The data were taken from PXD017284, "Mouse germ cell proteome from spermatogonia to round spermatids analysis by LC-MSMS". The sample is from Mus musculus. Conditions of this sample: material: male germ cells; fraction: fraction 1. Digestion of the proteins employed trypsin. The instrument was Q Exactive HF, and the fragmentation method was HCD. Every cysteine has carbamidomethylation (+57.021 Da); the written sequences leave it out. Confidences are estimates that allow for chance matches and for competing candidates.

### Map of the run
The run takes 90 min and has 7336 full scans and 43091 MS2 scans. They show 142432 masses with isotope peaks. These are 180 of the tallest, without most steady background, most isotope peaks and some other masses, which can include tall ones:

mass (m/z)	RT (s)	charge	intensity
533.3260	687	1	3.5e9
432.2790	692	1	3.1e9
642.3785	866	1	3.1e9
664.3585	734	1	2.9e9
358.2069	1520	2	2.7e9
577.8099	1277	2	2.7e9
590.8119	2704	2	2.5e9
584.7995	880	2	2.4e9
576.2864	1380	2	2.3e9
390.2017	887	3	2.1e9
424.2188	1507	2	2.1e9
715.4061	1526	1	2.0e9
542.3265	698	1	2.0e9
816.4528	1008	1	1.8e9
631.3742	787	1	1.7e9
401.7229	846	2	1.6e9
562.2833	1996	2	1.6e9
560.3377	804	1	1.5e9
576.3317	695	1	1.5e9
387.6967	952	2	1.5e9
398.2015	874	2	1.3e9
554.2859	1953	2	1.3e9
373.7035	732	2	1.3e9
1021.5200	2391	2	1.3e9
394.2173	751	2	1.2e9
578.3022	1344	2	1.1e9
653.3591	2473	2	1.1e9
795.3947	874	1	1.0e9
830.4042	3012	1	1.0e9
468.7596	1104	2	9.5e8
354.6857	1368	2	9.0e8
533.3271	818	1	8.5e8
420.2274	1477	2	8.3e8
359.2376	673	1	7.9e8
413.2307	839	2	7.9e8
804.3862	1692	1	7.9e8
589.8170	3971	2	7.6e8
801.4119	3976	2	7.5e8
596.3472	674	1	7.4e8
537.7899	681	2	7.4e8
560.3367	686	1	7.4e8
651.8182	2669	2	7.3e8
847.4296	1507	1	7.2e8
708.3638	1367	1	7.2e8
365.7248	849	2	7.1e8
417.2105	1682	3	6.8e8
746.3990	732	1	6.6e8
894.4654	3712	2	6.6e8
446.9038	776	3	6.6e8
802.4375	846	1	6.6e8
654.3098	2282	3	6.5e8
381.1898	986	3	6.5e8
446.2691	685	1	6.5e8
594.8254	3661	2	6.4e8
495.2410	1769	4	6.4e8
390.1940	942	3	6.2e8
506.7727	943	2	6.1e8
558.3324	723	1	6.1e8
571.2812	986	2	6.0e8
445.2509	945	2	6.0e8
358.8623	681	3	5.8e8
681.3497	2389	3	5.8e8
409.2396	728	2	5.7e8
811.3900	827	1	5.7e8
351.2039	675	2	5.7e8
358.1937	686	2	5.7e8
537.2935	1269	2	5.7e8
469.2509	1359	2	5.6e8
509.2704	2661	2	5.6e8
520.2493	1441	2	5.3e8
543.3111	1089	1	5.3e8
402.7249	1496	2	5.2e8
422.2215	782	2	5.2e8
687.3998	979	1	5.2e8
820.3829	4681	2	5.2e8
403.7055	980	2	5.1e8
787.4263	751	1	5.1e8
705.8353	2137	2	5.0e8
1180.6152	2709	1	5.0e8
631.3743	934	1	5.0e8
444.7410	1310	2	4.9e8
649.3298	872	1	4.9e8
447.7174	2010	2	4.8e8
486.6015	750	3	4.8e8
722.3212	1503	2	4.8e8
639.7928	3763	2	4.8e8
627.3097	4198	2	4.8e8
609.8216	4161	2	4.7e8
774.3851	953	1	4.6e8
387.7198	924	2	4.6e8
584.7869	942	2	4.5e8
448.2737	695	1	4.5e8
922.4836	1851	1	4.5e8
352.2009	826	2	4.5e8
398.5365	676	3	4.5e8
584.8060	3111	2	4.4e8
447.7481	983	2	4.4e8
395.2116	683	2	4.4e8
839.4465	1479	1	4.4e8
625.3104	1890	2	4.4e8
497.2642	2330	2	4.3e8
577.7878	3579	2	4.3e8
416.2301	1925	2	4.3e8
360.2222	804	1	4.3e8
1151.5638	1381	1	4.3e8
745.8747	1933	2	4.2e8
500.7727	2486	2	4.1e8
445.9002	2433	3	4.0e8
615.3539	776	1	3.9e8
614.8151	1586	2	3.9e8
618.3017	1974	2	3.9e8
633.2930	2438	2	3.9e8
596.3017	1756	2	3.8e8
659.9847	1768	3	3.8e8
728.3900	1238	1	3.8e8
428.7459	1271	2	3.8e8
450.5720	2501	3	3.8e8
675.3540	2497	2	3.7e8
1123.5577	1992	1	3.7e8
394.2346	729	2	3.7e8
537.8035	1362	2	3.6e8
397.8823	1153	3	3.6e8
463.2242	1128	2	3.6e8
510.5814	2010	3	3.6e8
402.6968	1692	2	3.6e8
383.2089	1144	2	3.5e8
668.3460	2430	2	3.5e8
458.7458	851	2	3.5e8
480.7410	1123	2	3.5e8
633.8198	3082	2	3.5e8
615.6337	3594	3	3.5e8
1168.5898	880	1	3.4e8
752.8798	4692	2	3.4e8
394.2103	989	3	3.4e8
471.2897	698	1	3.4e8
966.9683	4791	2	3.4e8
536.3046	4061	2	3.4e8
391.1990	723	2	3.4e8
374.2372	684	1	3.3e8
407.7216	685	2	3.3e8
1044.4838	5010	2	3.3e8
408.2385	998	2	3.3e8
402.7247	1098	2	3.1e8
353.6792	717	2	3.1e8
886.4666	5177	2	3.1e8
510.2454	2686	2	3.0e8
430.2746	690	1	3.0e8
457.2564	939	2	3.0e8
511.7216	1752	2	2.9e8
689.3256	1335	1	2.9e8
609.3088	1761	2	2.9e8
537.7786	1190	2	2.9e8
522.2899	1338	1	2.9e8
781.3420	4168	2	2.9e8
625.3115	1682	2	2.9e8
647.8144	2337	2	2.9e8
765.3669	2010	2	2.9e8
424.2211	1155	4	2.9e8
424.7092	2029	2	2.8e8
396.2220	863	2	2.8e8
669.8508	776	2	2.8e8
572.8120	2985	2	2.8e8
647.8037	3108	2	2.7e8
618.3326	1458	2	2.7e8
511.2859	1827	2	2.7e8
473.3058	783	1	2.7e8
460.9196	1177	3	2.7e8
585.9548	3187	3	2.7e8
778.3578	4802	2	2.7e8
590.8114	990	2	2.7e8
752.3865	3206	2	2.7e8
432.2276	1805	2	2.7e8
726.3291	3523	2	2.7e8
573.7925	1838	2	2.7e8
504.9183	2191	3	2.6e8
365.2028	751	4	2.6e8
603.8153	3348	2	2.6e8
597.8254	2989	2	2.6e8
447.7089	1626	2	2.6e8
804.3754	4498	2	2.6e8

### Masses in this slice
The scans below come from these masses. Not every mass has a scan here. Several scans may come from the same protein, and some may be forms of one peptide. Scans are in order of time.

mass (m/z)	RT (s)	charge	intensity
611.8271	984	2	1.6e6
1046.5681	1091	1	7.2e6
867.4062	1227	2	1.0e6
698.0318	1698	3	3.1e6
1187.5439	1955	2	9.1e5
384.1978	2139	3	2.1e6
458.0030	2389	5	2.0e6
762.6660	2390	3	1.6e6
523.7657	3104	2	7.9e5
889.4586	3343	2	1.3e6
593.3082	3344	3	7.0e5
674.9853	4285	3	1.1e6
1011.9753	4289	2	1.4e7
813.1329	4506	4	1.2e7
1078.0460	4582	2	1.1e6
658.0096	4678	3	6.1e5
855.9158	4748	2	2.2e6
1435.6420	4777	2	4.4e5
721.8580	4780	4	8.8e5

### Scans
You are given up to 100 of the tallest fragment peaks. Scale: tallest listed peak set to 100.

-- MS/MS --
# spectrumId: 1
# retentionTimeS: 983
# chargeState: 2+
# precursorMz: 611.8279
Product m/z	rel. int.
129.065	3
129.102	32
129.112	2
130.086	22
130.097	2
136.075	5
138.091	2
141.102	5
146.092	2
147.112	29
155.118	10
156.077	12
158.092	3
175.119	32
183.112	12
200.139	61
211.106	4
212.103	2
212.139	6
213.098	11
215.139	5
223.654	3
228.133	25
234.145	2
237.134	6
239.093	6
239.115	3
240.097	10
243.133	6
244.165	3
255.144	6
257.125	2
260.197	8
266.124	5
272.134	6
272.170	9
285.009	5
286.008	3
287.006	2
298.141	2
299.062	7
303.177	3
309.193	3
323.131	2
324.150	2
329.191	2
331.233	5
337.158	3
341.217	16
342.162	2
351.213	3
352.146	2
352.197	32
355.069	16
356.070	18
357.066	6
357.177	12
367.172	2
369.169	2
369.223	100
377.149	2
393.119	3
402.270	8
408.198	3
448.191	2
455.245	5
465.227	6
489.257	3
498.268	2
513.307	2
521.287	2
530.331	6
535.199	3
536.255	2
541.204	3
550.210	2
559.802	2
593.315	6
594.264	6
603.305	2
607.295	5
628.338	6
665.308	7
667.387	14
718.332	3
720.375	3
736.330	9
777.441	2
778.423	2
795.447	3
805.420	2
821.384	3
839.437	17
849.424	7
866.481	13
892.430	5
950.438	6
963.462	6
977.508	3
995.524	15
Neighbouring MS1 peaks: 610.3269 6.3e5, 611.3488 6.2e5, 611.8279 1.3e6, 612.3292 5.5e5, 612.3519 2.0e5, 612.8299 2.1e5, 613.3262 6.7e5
Putative IDs:
#1 NLEAQHQAAIK - almost certain, 99%
Protein: Pericentrin (Pcnt, P48725)
Ions assigned: [(129.10, "y1-H2O"), (130.09, "y1-NH3"), (147.11, "y1"), (200.14, "a2"), (211.11, "b2-NH3"), (228.13, "b2"), (260.20, "y2"), (331.23, "y3"), (357.18, "b3"), (402.27, "y4"), (408.20, "internal-HQAA"), (489.26, "y9-H2O++"), (498.27, "y9++"), (513.31, "y5-NH3"), (530.33, "y5"), (667.39, "y6"), (778.42, "y7-NH3"), (795.45, "y7"), (821.38, "b7"), (866.48, "y8"), (892.43, "b8"), (963.46, "b9"), (977.51, "y9-H2O"), (995.52, "y9")]

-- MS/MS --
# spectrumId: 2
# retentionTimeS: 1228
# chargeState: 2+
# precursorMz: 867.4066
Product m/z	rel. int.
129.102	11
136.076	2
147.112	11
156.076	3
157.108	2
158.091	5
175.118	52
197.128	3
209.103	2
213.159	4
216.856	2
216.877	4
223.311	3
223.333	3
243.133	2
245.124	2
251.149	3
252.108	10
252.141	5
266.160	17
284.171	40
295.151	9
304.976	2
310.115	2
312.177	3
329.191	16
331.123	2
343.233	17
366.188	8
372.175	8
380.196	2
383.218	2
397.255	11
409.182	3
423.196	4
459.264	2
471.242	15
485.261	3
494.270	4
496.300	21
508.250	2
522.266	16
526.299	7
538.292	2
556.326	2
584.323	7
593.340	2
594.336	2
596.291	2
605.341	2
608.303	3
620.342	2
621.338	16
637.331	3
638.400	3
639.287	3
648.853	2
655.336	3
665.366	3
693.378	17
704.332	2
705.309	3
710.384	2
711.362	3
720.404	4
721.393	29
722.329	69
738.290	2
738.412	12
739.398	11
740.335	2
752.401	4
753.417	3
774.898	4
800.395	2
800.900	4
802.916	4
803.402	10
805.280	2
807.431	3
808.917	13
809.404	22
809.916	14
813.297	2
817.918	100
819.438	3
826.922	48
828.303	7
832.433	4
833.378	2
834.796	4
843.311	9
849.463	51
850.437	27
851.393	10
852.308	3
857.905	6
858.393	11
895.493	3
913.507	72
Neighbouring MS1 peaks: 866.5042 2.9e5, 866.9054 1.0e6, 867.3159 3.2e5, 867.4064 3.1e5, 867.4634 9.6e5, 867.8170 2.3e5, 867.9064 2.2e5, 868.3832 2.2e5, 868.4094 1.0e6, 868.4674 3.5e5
Putative IDs: no confident match

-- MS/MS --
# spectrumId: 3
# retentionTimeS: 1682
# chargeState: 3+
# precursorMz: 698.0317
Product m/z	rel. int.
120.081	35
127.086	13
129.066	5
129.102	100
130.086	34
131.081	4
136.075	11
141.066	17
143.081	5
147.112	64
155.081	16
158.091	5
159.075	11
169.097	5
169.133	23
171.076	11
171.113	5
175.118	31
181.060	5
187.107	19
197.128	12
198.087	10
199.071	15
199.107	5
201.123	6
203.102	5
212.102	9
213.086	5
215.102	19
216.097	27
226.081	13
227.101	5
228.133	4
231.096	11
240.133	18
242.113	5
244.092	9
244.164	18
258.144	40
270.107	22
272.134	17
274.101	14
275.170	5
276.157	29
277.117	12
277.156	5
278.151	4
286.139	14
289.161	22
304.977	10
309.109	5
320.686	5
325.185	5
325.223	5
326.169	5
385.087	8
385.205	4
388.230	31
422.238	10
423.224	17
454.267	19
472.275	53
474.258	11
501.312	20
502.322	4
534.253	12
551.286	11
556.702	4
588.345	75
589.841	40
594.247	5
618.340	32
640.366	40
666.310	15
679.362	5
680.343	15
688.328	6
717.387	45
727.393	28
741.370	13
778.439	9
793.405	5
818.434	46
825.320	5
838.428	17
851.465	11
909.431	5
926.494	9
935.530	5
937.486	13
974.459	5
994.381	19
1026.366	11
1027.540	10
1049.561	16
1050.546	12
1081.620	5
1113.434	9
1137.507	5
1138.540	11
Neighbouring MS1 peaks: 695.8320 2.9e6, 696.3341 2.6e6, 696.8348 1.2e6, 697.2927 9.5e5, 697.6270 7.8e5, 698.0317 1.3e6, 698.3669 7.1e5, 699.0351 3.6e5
Putative IDs:
#1 ASEPVKEPVQTAQSPAPVEK - almost certain, 99%
Protein: SR-related and CTD-associated factor 8 (Scaf8, Q6DID3)
Ions assigned: [(129.10, "y1-H2O"), (130.09, "y1-NH3"), (131.08, "a2"), (141.07, "b2-H2O"), (147.11, "y1"), (159.08, "b2"), (258.14, "y2-H2O"), (270.11, "b3-H2O"), (276.16, "y2"), (320.69, "y6++"), (325.19, "internal-PVQ"), (325.22, "internal-PVK"), (326.17, "internal-EPV"), (454.27, "y4-H2O"), (472.28, "y4"), (640.37, "y6"), (727.39, "y7"), (741.37, "b7"), (838.43, "b8"), (926.49, "y9"), (937.49, "b9"), (1027.54, "y10")]

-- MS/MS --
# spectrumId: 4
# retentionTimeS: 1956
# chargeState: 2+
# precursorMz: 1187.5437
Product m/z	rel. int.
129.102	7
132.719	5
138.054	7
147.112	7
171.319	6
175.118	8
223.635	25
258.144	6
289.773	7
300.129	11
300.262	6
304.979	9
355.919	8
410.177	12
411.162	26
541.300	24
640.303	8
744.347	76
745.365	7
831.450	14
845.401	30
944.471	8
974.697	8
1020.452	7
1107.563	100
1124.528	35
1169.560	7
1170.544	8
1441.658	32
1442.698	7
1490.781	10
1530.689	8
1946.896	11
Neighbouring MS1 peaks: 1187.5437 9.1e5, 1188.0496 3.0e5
Putative IDs:
#1 QGGGQPSSFSPGQSQVTPQDQEK - highly likely, 90%
Protein: Cleavage stimulation factor subunit 2 tau variant (Cstf2t, Q8C7E9)
Ions assigned: [(129.10, "y1-H2O"), (147.11, "y1"), (258.14, "y2-H2O"), (300.13, "b4"), (410.18, "b5-H2O"), (411.16, "b5-NH3"), (744.35, "y6"), (845.40, "y7"), (944.47, "y8"), (1946.90, "y18")]

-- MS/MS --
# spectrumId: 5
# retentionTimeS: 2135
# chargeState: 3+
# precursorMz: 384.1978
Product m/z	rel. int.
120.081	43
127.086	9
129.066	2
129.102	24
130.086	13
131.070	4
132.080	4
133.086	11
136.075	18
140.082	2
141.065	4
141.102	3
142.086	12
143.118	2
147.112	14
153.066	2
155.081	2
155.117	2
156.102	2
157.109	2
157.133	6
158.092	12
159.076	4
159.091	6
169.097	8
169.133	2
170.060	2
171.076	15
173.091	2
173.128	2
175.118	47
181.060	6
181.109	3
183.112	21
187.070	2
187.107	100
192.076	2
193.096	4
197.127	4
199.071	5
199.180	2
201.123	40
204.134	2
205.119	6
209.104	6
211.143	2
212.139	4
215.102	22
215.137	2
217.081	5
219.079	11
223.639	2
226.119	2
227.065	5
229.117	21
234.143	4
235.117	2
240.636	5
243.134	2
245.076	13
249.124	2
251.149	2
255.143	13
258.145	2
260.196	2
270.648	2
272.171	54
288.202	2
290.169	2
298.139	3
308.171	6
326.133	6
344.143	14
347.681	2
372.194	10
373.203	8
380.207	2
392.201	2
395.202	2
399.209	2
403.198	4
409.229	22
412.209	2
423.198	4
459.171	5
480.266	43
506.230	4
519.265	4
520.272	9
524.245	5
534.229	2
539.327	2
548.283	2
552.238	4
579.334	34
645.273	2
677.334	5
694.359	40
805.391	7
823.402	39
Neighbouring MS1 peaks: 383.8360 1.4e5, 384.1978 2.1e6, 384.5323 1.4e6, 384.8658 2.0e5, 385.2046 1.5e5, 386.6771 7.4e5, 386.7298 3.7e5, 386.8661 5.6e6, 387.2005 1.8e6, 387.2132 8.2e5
Putative IDs:
#1 LDVEDVAHPR - almost certain, 99%
Protein: A kinase anchor protein 11 (Akap11, E9Q777)
Ions assigned: [(157.11, "y1-H2O"), (158.09, "y1-NH3"), (175.12, "y1"), (181.11, "internal-AH-CO"), (187.11, "internal-DV-CO"), (201.12, "a2"), (205.12, "y3++"), (209.10, "internal-AH"), (215.10, "internal-DV"), (217.08, "internal-ED-CO"), (227.07, "internal-ED-H2O"), (229.12, "b2"), (235.12, "internal-HP"), (240.64, "y4++"), (245.08, "internal-ED"), (255.14, "y2-NH3"), (272.17, "y2"), (290.17, "y5++"), (308.17, "internal-VAH"), (326.13, "internal-DVE-H2O"), (344.14, "internal-DVE"), (347.68, "y6++"), (392.20, "y3-NH3"), (403.20, "y7-H2O++"), (409.23, "y3"), (412.21, "y7++"), (423.20, "internal-DVAH"), (459.17, "internal-DVED"), (480.27, "y4"), (579.33, "y5"), (677.33, "y6-NH3"), (694.36, "y6"), (805.39, "y7-H2O"), (823.40, "y7")]

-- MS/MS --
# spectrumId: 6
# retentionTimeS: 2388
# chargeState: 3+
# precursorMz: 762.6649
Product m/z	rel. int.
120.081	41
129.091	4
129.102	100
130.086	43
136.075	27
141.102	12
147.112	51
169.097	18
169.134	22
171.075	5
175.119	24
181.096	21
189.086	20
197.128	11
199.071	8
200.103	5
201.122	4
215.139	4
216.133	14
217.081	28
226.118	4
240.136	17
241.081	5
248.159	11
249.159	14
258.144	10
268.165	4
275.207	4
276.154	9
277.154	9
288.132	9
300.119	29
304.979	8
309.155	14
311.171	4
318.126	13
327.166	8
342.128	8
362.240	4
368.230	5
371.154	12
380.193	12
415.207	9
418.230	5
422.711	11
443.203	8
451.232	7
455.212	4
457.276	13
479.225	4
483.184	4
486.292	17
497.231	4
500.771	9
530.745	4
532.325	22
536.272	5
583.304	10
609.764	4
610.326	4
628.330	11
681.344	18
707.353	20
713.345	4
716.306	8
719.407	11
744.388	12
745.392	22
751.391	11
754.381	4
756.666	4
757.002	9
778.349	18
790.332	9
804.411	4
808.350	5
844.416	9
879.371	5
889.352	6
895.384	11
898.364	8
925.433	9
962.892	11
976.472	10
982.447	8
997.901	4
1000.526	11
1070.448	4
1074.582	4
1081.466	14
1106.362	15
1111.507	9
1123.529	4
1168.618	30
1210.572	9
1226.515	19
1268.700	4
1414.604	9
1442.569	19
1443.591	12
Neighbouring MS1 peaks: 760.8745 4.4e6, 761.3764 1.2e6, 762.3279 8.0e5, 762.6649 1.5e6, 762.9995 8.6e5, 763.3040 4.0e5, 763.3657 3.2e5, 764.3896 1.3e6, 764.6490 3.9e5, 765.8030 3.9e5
Putative IDs:
#1 LMDRFDFGEDSEHSEESKK - almost certain, 99%
Protein: SR-related and CTD-associated factor 8 (Scaf8, Q6DID3)
Ions assigned: [(120.08, "immonium F"), (129.10, "y1-H2O"), (130.09, "y1-NH3"), (147.11, "y1"), (275.21, "y2"), (362.24, "y3"), (422.71, "y7++"), (483.18, "internal-EHSE"), (530.75, "y9++"), (707.35, "y6"), (756.67, "p-H2O+++"), (757.00, "p-NH3+++"), (778.35, "b6"), (790.33, "b13++"), (844.42, "y7"), (889.35, "b15-H2O++"), (898.36, "b15++"), (925.43, "b7"), (962.89, "b16++"), (982.45, "b8"), (997.90, "b17-NH3++"), (1070.45, "b18++"), (1111.51, "b9"), (1226.52, "b10"), (1442.57, "b12")]

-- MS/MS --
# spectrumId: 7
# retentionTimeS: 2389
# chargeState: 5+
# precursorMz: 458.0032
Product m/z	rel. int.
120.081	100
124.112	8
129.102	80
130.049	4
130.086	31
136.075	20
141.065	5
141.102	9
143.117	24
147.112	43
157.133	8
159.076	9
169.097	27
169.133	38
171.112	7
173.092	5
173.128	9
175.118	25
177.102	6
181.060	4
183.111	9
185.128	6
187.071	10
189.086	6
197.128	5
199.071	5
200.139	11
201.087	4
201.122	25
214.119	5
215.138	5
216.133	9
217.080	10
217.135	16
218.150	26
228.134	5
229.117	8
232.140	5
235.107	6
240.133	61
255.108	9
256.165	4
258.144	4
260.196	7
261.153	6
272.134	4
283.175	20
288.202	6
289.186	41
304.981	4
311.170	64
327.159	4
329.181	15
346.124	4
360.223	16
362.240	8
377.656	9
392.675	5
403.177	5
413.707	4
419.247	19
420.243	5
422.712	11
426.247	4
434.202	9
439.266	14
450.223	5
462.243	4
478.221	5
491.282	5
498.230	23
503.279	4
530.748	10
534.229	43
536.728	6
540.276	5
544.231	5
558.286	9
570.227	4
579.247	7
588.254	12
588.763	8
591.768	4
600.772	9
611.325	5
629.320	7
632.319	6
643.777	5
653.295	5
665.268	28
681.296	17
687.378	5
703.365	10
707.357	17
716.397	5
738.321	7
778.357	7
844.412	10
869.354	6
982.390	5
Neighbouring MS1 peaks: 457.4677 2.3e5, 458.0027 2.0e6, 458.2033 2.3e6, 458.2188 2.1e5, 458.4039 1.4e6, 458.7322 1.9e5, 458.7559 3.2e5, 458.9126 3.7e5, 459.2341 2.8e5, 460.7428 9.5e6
Same neutral mass as scan 6, at another charge and at about the same time. Shared peaks include that scan's b6, y1, y3, y6, y7, y7++ and y9++.
Putative IDs:
#1 LMDRFDFGEDSEHSEESKK - almost certain, 99%
Protein: SR-related and CTD-associated factor 8 (Scaf8, Q6DID3)
Ions assigned: [(120.08, "immonium F"), (129.10, "y1-H2O"), (130.09, "y1-NH3"), (147.11, "y1"), (217.14, "a2"), (346.12, "internal-SEE"), (362.24, "y3"), (403.18, "internal-MDR"), (413.71, "y7-H2O++"), (422.71, "y7++"), (478.22, "y8-H2O++"), (491.28, "y4"), (530.75, "y9++"), (534.23, "internal-DRFD"), (588.25, "y10++"), (643.78, "y11-H2O++"), (681.30, "y12++"), (707.36, "y6"), (778.36, "b6"), (844.41, "y7")]

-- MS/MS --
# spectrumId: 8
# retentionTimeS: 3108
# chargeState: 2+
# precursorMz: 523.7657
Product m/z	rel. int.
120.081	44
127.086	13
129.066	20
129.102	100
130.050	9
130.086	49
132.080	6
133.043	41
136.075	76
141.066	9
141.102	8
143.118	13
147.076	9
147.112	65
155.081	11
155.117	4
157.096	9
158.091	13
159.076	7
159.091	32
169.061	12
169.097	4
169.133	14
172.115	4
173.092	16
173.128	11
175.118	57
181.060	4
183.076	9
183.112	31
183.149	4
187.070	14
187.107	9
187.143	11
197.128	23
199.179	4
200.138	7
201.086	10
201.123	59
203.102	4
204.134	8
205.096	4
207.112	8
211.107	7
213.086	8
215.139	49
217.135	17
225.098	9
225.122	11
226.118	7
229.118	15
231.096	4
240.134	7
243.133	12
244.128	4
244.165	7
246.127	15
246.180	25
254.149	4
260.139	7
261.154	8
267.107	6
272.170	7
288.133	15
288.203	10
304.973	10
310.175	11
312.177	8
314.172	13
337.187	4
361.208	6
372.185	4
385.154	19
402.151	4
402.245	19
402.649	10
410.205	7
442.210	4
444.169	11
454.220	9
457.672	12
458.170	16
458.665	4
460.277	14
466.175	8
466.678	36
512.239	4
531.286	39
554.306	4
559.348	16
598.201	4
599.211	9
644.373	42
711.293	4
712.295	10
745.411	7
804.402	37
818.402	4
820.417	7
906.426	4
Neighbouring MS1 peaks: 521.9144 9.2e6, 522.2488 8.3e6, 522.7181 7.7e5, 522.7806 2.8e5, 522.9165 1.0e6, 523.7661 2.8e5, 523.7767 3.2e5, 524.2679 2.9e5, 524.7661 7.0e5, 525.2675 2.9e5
Putative IDs:
#1 ELCLENLR - almost certain, 99%
Protein: Pericentrin (Pcnt, P48725)
Ions assigned: [(133.04, "immonium C(cam)"), (158.09, "y1-NH3"), (175.12, "y1"), (215.14, "a2"), (225.12, "b2-H2O"), (243.13, "b2"), (288.20, "y2"), (314.17, "y5-NH3++"), (385.15, "b3-H2O"), (402.25, "y3"), (531.29, "y4"), (644.37, "y5"), (804.40, "y6")]

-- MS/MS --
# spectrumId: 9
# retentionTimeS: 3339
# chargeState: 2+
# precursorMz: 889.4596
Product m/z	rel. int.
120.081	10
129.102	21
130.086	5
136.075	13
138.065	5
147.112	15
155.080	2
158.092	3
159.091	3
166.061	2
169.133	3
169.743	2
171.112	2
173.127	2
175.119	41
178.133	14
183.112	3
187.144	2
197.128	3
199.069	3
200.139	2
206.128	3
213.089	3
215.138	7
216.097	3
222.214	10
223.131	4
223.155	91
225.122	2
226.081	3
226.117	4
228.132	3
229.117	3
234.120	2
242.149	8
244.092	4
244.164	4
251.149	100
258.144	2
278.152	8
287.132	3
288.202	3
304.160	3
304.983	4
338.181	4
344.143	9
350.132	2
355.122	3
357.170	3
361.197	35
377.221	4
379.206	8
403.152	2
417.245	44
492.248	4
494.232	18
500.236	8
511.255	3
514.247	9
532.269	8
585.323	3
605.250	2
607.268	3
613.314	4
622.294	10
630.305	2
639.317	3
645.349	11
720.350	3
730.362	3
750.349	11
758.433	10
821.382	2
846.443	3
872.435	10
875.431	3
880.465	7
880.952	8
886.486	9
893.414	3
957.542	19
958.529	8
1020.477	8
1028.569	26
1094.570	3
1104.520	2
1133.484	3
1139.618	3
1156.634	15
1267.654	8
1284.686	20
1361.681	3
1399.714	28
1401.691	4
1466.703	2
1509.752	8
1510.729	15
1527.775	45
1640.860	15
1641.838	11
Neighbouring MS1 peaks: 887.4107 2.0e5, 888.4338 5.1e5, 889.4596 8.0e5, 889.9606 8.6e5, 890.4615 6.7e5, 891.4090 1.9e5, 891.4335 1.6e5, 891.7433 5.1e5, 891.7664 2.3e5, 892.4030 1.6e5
Putative IDs:
#1 HLQDQQAAQILDLER - almost certain, 99%
Protein: Pericentrin (Pcnt, P48725)
Ions assigned: [(158.09, "y1-NH3"), (175.12, "y1"), (216.10, "internal-QD-CO"), (223.16, "a2"), (229.12, "internal-LD"), (242.15, "internal-LQ"), (244.09, "internal-QD"), (251.15, "b2"), (287.13, "y2-NH3"), (304.16, "y2"), (361.20, "b3-H2O"), (379.21, "b3"), (417.25, "y3"), (494.23, "b4"), (532.27, "y4"), (622.29, "b5"), (645.35, "y5"), (750.35, "b6"), (758.43, "y6"), (821.38, "b7"), (880.47, "p-H2O++"), (880.95, "p-NH3++"), (886.49, "y7"), (957.54, "y8"), (1020.48, "b9"), (1028.57, "y9"), (1139.62, "y10-NH3"), (1156.63, "y10"), (1267.65, "y11-NH3"), (1284.69, "y11"), (1361.68, "b12"), (1399.71, "y12"), (1509.75, "y13-H2O"), (1510.73, "y13-NH3"), (1527.78, "y13"), (1640.86, "y14")]

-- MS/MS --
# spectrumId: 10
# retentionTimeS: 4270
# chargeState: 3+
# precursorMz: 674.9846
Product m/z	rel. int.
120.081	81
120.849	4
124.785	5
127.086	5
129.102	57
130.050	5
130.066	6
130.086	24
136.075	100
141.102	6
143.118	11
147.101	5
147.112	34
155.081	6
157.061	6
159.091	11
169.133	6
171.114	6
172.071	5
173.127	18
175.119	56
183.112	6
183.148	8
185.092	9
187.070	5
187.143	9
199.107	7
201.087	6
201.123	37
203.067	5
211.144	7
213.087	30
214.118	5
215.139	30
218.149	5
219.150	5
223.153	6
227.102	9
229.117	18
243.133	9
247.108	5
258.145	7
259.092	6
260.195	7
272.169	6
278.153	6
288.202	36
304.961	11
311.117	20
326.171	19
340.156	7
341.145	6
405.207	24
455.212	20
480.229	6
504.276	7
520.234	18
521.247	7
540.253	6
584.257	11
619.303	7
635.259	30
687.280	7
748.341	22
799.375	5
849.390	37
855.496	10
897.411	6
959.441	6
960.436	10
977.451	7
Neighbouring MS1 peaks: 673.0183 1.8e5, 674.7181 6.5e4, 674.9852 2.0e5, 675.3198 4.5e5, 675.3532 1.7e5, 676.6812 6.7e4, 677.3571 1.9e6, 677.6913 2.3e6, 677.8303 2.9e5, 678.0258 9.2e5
Putative IDs:
#1 ISYPDLEEVQTLDDTER - almost certain, 99%
Protein: Deoxyuridine 5'-triphosphate nucleotidohydrolase (Dut, Q9CQ43)
Ions assigned: [(136.08, "immonium Y"), (173.13, "a2"), (175.12, "y1"), (183.11, "b2-H2O"), (201.12, "b2"), (326.17, "internal-PDL"), (405.21, "y3"), (455.21, "internal-PDLE"), (520.23, "y4"), (584.26, "internal-PDLEE"), (635.26, "y5"), (748.34, "y6"), (849.39, "y7"), (959.44, "y8-H2O"), (977.45, "y8")]

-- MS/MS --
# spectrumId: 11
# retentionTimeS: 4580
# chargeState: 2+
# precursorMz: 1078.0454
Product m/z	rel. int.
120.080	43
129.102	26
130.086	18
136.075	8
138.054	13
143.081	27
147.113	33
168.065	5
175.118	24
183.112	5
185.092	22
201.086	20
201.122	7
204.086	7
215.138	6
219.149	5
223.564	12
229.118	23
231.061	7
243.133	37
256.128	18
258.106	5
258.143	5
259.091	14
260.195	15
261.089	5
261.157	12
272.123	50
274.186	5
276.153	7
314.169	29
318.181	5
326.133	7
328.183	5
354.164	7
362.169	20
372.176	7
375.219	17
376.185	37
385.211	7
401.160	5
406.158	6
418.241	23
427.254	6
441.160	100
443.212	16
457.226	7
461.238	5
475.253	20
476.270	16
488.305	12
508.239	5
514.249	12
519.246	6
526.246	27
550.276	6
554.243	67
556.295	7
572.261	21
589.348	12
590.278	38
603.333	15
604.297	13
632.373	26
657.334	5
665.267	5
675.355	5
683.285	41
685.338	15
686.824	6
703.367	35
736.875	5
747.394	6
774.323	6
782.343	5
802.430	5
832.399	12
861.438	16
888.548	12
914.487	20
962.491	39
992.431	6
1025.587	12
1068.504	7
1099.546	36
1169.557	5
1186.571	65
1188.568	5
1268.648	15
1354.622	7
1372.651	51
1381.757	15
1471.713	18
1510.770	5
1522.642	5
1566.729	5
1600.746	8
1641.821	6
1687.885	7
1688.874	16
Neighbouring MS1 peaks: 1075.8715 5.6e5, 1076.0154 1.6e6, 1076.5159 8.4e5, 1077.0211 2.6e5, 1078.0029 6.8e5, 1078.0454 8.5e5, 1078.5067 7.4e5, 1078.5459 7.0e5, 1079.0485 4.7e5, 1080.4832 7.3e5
Putative IDs:
#1 AAELEMELNEHSLVIDTLK - almost certain, 99%
Protein: Prefoldin subunit 2 (Pfdn2, O70591)
Ions assigned: [(129.10, "y1-H2O"), (130.09, "y1-NH3"), (143.08, "b2"), (147.11, "y1"), (260.20, "y2"), (272.12, "b3"), (385.21, "b4"), (476.27, "y4"), (514.25, "b5"), (589.35, "y5"), (747.39, "y13-NH3++"), (774.32, "b7"), (888.55, "y8"), (1025.59, "y9"), (1381.76, "y12"), (1566.73, "b14"), (1641.82, "y14")]

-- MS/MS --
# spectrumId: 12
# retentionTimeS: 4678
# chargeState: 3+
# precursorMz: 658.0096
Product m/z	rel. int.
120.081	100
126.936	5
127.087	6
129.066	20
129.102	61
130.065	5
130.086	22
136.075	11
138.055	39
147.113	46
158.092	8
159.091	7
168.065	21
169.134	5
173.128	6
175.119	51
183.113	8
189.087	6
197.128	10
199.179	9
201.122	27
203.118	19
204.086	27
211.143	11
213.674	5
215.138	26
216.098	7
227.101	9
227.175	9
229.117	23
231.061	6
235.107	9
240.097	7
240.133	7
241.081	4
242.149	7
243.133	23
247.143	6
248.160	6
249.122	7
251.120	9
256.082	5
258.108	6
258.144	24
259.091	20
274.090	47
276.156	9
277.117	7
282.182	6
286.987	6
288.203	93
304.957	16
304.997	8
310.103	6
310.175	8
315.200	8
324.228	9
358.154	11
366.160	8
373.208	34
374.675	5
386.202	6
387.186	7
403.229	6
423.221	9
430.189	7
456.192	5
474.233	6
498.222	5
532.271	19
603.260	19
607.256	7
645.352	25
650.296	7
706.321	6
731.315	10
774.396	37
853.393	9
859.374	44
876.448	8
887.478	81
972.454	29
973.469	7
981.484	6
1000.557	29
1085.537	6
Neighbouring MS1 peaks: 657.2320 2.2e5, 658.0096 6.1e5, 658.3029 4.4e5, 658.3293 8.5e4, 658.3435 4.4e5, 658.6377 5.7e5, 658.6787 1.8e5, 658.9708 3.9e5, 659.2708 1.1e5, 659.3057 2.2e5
Putative IDs:
#1 KEESEQQLILELEDLR - almost certain, 99%
Protein: Pericentrin (Pcnt, P48725)
Ions assigned: [(158.09, "y1-NH3"), (175.12, "y1"), (240.13, "b2-H2O"), (258.14, "b2"), (288.20, "y2"), (366.16, "b6++"), (386.20, "y3-NH3"), (387.19, "b3"), (403.23, "y3"), (430.19, "b7++"), (532.27, "y4"), (603.26, "b5"), (645.35, "y5"), (731.32, "b6"), (774.40, "y6"), (859.37, "b7"), (887.48, "y7"), (972.45, "b8"), (1000.56, "y8"), (1085.54, "b9")]

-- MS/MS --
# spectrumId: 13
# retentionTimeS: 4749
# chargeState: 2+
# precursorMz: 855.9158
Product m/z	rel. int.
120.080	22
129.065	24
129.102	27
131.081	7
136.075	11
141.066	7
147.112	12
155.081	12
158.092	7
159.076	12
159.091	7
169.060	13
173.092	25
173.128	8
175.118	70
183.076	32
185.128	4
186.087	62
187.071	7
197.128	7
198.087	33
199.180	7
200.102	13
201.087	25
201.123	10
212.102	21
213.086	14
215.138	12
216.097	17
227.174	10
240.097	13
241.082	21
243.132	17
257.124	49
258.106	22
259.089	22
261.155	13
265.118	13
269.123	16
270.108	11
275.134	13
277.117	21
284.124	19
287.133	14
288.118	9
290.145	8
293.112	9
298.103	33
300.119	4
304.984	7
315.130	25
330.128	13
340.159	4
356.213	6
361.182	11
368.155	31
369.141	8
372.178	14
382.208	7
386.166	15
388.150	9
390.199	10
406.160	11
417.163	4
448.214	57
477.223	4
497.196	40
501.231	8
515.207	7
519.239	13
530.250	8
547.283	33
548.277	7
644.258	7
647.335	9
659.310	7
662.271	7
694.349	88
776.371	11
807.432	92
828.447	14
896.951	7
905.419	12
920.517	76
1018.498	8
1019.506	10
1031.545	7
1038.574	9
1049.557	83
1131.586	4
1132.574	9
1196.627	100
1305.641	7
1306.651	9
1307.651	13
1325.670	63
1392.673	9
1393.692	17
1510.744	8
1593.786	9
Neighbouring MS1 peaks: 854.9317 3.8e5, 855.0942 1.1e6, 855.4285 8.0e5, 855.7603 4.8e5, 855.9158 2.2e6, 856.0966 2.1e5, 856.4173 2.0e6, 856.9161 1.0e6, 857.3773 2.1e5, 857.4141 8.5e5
Putative IDs:
#1 EAGQEFEIIFVSADR - almost certain, 99%
Protein: Nucleoredoxin (Nxn, P97346)
Ions assigned: [(120.08, "immonium F"), (129.07, "internal-AG"), (131.08, "internal-SA-CO"), (141.07, "internal-SA-H2O"), (158.09, "y1-NH3"), (159.08, "internal-SA"), (173.09, "a2"), (175.12, "y1"), (183.08, "b2-H2O"), (186.09, "internal-GQ"), (187.07, "internal-AD"), (199.18, "internal-II-CO"), (201.09, "b2"), (215.14, "internal-EI-CO"), (227.17, "internal-II"), (240.10, "b3-H2O"), (243.13, "internal-EI"), (257.12, "internal-AGQ"), (258.11, "b3"), (277.12, "internal-EF"), (290.15, "y2"), (315.13, "internal-GQE"), (361.18, "y3"), (368.16, "b4-H2O"), (369.14, "b4-NH3"), (386.17, "b4"), (388.15, "internal-EFE-H2O"), (390.20, "internal-FEI"), (406.16, "internal-EFE"), (448.21, "y4"), (497.20, "b5-H2O"), (515.21, "b5"), (519.24, "internal-EFEI"), (530.25, "y5-NH3"), (547.28, "y5"), (662.27, "b6"), (694.35, "y6"), (807.43, "y7"), (920.52, "y8"), (1031.55, "y9-H2O"), (1049.56, "y9"), (1196.63, "y10"), (1307.65, "y11-H2O"), (1325.67, "y11"), (1510.74, "y13")]

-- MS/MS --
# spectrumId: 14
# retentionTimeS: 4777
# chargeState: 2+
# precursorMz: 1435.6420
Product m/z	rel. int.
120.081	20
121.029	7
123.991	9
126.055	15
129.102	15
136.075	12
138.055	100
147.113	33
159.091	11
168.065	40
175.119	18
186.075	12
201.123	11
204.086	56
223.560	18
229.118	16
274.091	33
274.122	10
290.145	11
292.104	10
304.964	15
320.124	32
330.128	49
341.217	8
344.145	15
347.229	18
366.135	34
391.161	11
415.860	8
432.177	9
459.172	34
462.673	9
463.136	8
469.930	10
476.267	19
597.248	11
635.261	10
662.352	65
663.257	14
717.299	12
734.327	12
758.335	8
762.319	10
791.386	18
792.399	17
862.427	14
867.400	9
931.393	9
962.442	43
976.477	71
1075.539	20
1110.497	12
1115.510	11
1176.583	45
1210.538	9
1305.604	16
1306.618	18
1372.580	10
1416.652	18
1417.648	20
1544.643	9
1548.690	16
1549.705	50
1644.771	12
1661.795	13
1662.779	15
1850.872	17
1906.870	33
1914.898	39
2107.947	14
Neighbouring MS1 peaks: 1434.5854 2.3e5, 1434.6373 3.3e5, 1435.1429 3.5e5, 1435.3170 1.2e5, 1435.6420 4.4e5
Putative IDs:
#1 VDDLDGFAEGGMIDQETVNAEWETVK isolated at M+2 - almost certain, 98%
Protein: SR-related and CTD-associated factor 8 (Scaf8, Q6DID3)
Ions assigned: [(120.08, "immonium F"), (129.10, "y1-H2O"), (147.11, "y1"), (159.09, "immonium W"), (320.12, "internal-DGF"), (330.13, "b3"), (344.15, "internal-DDL"), (347.23, "y3"), (391.16, "internal-DGFA"), (459.17, "internal-DDLD"), (476.27, "y4"), (597.25, "b6-H2O"), (662.35, "y5"), (734.33, "a7"), (762.32, "b7"), (791.39, "y6"), (862.43, "y7"), (976.48, "y8"), (1075.54, "y9"), (1176.58, "y10"), (1416.65, "y12-NH3"), (1417.65, "y12-NH3 M+1"), (1548.69, "y13"), (1549.71, "y13 M+1"), (1644.77, "y14-NH3"), (1661.80, "y14"), (1906.87, "y17")]

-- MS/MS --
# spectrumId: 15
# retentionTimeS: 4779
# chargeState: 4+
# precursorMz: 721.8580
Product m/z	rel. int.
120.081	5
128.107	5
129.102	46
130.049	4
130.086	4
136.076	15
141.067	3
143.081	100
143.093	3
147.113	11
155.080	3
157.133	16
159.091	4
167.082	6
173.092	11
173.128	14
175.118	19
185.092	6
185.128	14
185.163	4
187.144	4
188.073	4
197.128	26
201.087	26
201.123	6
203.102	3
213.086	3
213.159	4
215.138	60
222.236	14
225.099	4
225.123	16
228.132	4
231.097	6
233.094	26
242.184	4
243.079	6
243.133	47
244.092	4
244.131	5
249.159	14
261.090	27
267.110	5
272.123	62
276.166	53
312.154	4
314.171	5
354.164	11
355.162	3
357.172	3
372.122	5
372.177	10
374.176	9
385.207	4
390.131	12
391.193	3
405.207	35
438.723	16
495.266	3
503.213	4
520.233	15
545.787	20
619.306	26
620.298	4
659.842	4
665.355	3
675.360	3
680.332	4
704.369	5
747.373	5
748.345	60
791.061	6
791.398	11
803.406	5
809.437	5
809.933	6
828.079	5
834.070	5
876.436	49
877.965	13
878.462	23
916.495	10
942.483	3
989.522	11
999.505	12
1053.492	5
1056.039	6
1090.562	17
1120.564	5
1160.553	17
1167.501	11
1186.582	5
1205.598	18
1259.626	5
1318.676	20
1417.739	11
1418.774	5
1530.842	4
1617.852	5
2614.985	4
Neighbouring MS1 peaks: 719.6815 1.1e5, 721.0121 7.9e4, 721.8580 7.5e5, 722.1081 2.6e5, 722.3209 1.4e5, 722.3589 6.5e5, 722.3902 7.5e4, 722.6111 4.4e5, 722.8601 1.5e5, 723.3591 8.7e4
Compared with scan 11, the neutral mass is about 729.33 Da heavier. Shared peaks include scan 11's b2, b3 and b4. Moved by the same mass: that scan's y1 to 876.44 (y7 here), y2 to 989.52 (y8 here), y4 to 1205.60 (y10 here), y5 to 1318.68 (y11 here), y8 to 1617.85 (y14 here).
Putative IDs:
#1 AAELEMELNEHSLVIDTLKEVDETR - almost certain, 99%
Protein: Prefoldin subunit 2 (Pfdn2, O70591)
Ions assigned: [(143.08, "b2"), (173.09, "internal-AE-CO"), (173.13, "internal-SL-CO"), (175.12, "y1"), (185.16, "internal-LV-CO"), (187.14, "internal-TL-CO"), (197.13, "internal-TL-H2O"), (201.09, "internal-AE"), (201.12, "internal-SL"), (203.10, "internal-ET-CO"), (213.09, "internal-ET-H2O"), (213.16, "internal-LV"), (215.14, "internal-TL"), (225.10, "internal-HS"), (225.12, "internal-EL-H2O"), (228.13, "internal-LN"), (231.10, "internal-ET"), (233.09, "internal-EM-CO"), (242.18, "internal-LK"), (243.08, "internal-EM-H2O"), (243.13, "internal-EL"), (244.09, "internal-NE"), (244.13, "a3"), (261.09, "internal-EM"), (267.11, "internal-EH"), (272.12, "b3"), (276.17, "y2"), (314.17, "internal-AEL"), (354.16, "internal-ELE-H2O"), (372.12, "internal-EME-H2O"), (372.18, "internal-ELE"), (374.18, "internal-LEM"), (385.21, "b4"), (390.13, "internal-EME"), (405.21, "y3"), (438.72, "y7++"), (495.27, "y8++"), (503.21, "y4-NH3"), (520.23, "y4"), (545.79, "y9++"), (619.31, "y5"), (659.84, "y11++"), (704.37, "y18+++"), (747.37, "y19+++"), (748.35, "y6"), (791.06, "y20+++"), (791.40, "y20+++ M+1"), (809.44, "y14++"), (809.93, "y14++ M+1"), (834.07, "y21+++"), (876.44, "y7"), (877.97, "y15++"), (878.46, "y15++ M+1"), (942.48, "y16++"), (989.52, "y8"), (999.51, "y17++"), (1056.04, "y18++"), (1090.56, "y9"), (1120.56, "y19++"), (1205.60, "y10"), (1318.68, "y11"), (1417.74, "y12"), (1530.84, "y13"), (1617.85, "y14")]

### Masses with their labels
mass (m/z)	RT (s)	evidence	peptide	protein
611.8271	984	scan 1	NLEAQHQAAIK	Pcnt
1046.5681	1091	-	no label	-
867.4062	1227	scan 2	no label	-
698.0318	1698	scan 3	ASEPVKEPVQTAQSPAPVEK	Scaf8
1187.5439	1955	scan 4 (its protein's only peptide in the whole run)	QGGGQPSSFSPGQSQVTPQDQEK	Cstf2t (rests on one peptide)
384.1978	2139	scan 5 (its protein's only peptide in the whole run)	LDVEDVAHPR	Akap11 (rests on one peptide)
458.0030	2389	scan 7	LMDRFDFGEDSEHSEESKK	Scaf8
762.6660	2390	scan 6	LMDRFDFGEDSEHSEESKK	Scaf8
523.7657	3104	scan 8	ELCLENLR	Pcnt
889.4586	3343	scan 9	HLQDQQAAQILDLER	Pcnt
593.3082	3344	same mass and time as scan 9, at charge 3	HLQDQQAAQILDLER	Pcnt
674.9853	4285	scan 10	ISYPDLEEVQTLDDTER	Dut
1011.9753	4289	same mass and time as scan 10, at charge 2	ISYPDLEEVQTLDDTER	Dut
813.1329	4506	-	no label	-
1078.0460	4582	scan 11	AAELEMELNEHSLVIDTLK	Pfdn2
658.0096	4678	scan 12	KEESEQQLILELEDLR	Pcnt
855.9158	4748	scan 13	EAGQEFEIIFVSADR	Nxn
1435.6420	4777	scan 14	VDDLDGFAEGGMIDQETVNAEWETVK isolated at M+2	Scaf8
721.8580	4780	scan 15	AAELEMELNEHSLVIDTLKEVDETR	Pfdn2

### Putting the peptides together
- Scans 1, 8, 9 and 12: 4 peptides of Pericentrin (Pcnt, P48725). These scans cover residues 228-235, 280-290, 548-562 and 1131-1146 of its 2898 residues.
- Scans 3, 6, 7 and 14: 3 peptides of SR-related and CTD-associated factor 8 (Scaf8, Q6DID3). These scans cover residues 263-281 and 578-623 of its 1268 residues.
- Scans 11 and 15: 2 peptides of Prefoldin subunit 2 (Pfdn2, O70591). These scans cover residues 44-68 of its 154 residues.